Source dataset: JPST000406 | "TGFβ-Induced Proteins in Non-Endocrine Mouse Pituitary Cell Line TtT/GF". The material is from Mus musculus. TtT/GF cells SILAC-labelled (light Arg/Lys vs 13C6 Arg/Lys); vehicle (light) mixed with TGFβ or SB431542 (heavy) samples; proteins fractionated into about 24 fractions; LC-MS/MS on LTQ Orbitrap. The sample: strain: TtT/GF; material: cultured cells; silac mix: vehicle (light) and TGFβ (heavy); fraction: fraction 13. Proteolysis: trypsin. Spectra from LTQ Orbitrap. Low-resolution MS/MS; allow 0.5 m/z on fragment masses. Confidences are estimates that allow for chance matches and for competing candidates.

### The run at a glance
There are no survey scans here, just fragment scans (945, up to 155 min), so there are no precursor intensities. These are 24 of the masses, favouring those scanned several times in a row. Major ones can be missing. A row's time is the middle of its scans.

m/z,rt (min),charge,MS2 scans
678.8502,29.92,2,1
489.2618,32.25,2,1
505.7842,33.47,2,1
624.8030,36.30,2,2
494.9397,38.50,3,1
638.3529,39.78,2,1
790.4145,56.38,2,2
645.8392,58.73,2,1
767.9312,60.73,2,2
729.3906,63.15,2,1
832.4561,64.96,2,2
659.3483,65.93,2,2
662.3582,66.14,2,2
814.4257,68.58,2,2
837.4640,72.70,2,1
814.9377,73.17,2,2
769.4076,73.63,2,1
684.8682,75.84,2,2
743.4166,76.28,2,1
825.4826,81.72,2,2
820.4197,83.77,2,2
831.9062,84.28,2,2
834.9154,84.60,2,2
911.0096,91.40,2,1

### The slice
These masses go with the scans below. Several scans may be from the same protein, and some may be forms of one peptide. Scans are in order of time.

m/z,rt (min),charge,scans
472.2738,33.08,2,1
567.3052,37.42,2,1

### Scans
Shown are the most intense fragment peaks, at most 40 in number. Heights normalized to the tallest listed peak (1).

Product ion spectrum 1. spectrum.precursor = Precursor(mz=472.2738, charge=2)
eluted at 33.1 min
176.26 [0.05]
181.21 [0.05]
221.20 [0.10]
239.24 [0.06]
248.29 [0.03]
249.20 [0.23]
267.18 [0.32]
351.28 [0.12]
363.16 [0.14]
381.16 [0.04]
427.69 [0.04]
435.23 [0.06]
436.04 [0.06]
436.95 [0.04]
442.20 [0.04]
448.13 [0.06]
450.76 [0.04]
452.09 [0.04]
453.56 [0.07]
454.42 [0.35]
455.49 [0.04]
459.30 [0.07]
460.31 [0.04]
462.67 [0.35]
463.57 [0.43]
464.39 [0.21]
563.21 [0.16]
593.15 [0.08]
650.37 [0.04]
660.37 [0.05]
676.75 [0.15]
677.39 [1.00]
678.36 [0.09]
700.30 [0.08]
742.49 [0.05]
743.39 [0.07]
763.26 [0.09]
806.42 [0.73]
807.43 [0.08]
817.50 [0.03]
Ion assignments: 181.21 [y1]; 239.24 [a2]; 249.20 [b2-H2O]; 267.18 [b2]; 351.28 [y3]; 363.16 [b3-H2O]; 381.16 [b3]; 463.57 [parent-H2O^2]; 563.21 [y5]; 593.15 [b5]; 650.37 [b6]; 660.37 [y6-NH3]; 677.39 [y6]; 678.36 [y6 iso1]; 763.26 [b7]; 806.42 [y7]; 807.43 [y7 iso1]
Candidate: HENVIGIR(+6)
Estimated probability: 99%

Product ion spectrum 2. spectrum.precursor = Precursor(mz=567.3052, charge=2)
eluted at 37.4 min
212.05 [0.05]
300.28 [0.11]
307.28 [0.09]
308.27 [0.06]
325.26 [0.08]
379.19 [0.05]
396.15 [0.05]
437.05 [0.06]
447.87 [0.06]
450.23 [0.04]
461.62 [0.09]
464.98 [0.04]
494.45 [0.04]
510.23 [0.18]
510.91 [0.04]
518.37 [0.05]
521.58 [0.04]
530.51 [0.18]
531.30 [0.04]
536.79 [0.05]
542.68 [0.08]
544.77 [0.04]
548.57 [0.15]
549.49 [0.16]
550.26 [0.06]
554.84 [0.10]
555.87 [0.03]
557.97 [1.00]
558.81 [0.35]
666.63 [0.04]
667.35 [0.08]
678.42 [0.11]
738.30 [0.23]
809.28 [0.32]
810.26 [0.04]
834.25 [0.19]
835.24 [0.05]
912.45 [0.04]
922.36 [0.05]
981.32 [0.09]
Ion assignments: 212.05 [b2]; 300.28 [y2]; 307.28 [b3-H2O]; 379.19 [b4-NH3]; 396.15 [b4]; 450.23 [b5-NH3]; 461.62 [y8^2]; 510.23 [y9^2]; 557.97 [parent-H2O^2]; 667.35 [y5]; 738.30 [y6]; 809.28 [y7]; 810.26 [y7 iso1]; 834.25 [b8]; 835.24 [b8 iso1]; 922.36 [y8]; 981.32 [b9]
Candidate: NPLAATHEFK(+6)
Estimated probability: 99%

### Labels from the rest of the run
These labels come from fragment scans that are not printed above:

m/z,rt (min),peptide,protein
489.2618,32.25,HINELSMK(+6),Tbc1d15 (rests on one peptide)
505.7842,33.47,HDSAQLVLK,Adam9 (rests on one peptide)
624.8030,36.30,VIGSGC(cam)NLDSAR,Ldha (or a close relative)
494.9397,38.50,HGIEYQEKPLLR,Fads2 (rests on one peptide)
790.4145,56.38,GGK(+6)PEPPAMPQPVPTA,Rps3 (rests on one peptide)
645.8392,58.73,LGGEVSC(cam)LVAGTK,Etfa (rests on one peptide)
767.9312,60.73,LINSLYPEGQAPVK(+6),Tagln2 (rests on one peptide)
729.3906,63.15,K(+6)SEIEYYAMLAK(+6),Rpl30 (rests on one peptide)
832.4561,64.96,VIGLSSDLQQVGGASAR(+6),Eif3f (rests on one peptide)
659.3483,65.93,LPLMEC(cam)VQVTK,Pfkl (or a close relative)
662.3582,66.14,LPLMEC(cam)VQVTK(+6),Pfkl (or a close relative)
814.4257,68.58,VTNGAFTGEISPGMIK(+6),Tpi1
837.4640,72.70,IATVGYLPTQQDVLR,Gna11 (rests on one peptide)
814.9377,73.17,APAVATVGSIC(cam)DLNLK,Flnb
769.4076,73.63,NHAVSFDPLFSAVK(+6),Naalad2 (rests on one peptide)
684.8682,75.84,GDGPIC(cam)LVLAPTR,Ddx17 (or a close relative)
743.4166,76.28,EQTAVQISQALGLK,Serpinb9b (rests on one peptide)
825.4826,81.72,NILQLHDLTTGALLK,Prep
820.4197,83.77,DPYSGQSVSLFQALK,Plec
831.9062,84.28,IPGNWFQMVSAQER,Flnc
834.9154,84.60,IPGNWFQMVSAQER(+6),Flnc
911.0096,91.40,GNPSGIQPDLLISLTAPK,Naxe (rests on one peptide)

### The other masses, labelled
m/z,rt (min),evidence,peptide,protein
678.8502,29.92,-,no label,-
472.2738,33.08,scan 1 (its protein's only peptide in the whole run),HENVIGIR(+6),Mapk3 (rests on one peptide)
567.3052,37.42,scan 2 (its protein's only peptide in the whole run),NPLAATHEFK(+6),Zc3h7b (rests on one peptide)
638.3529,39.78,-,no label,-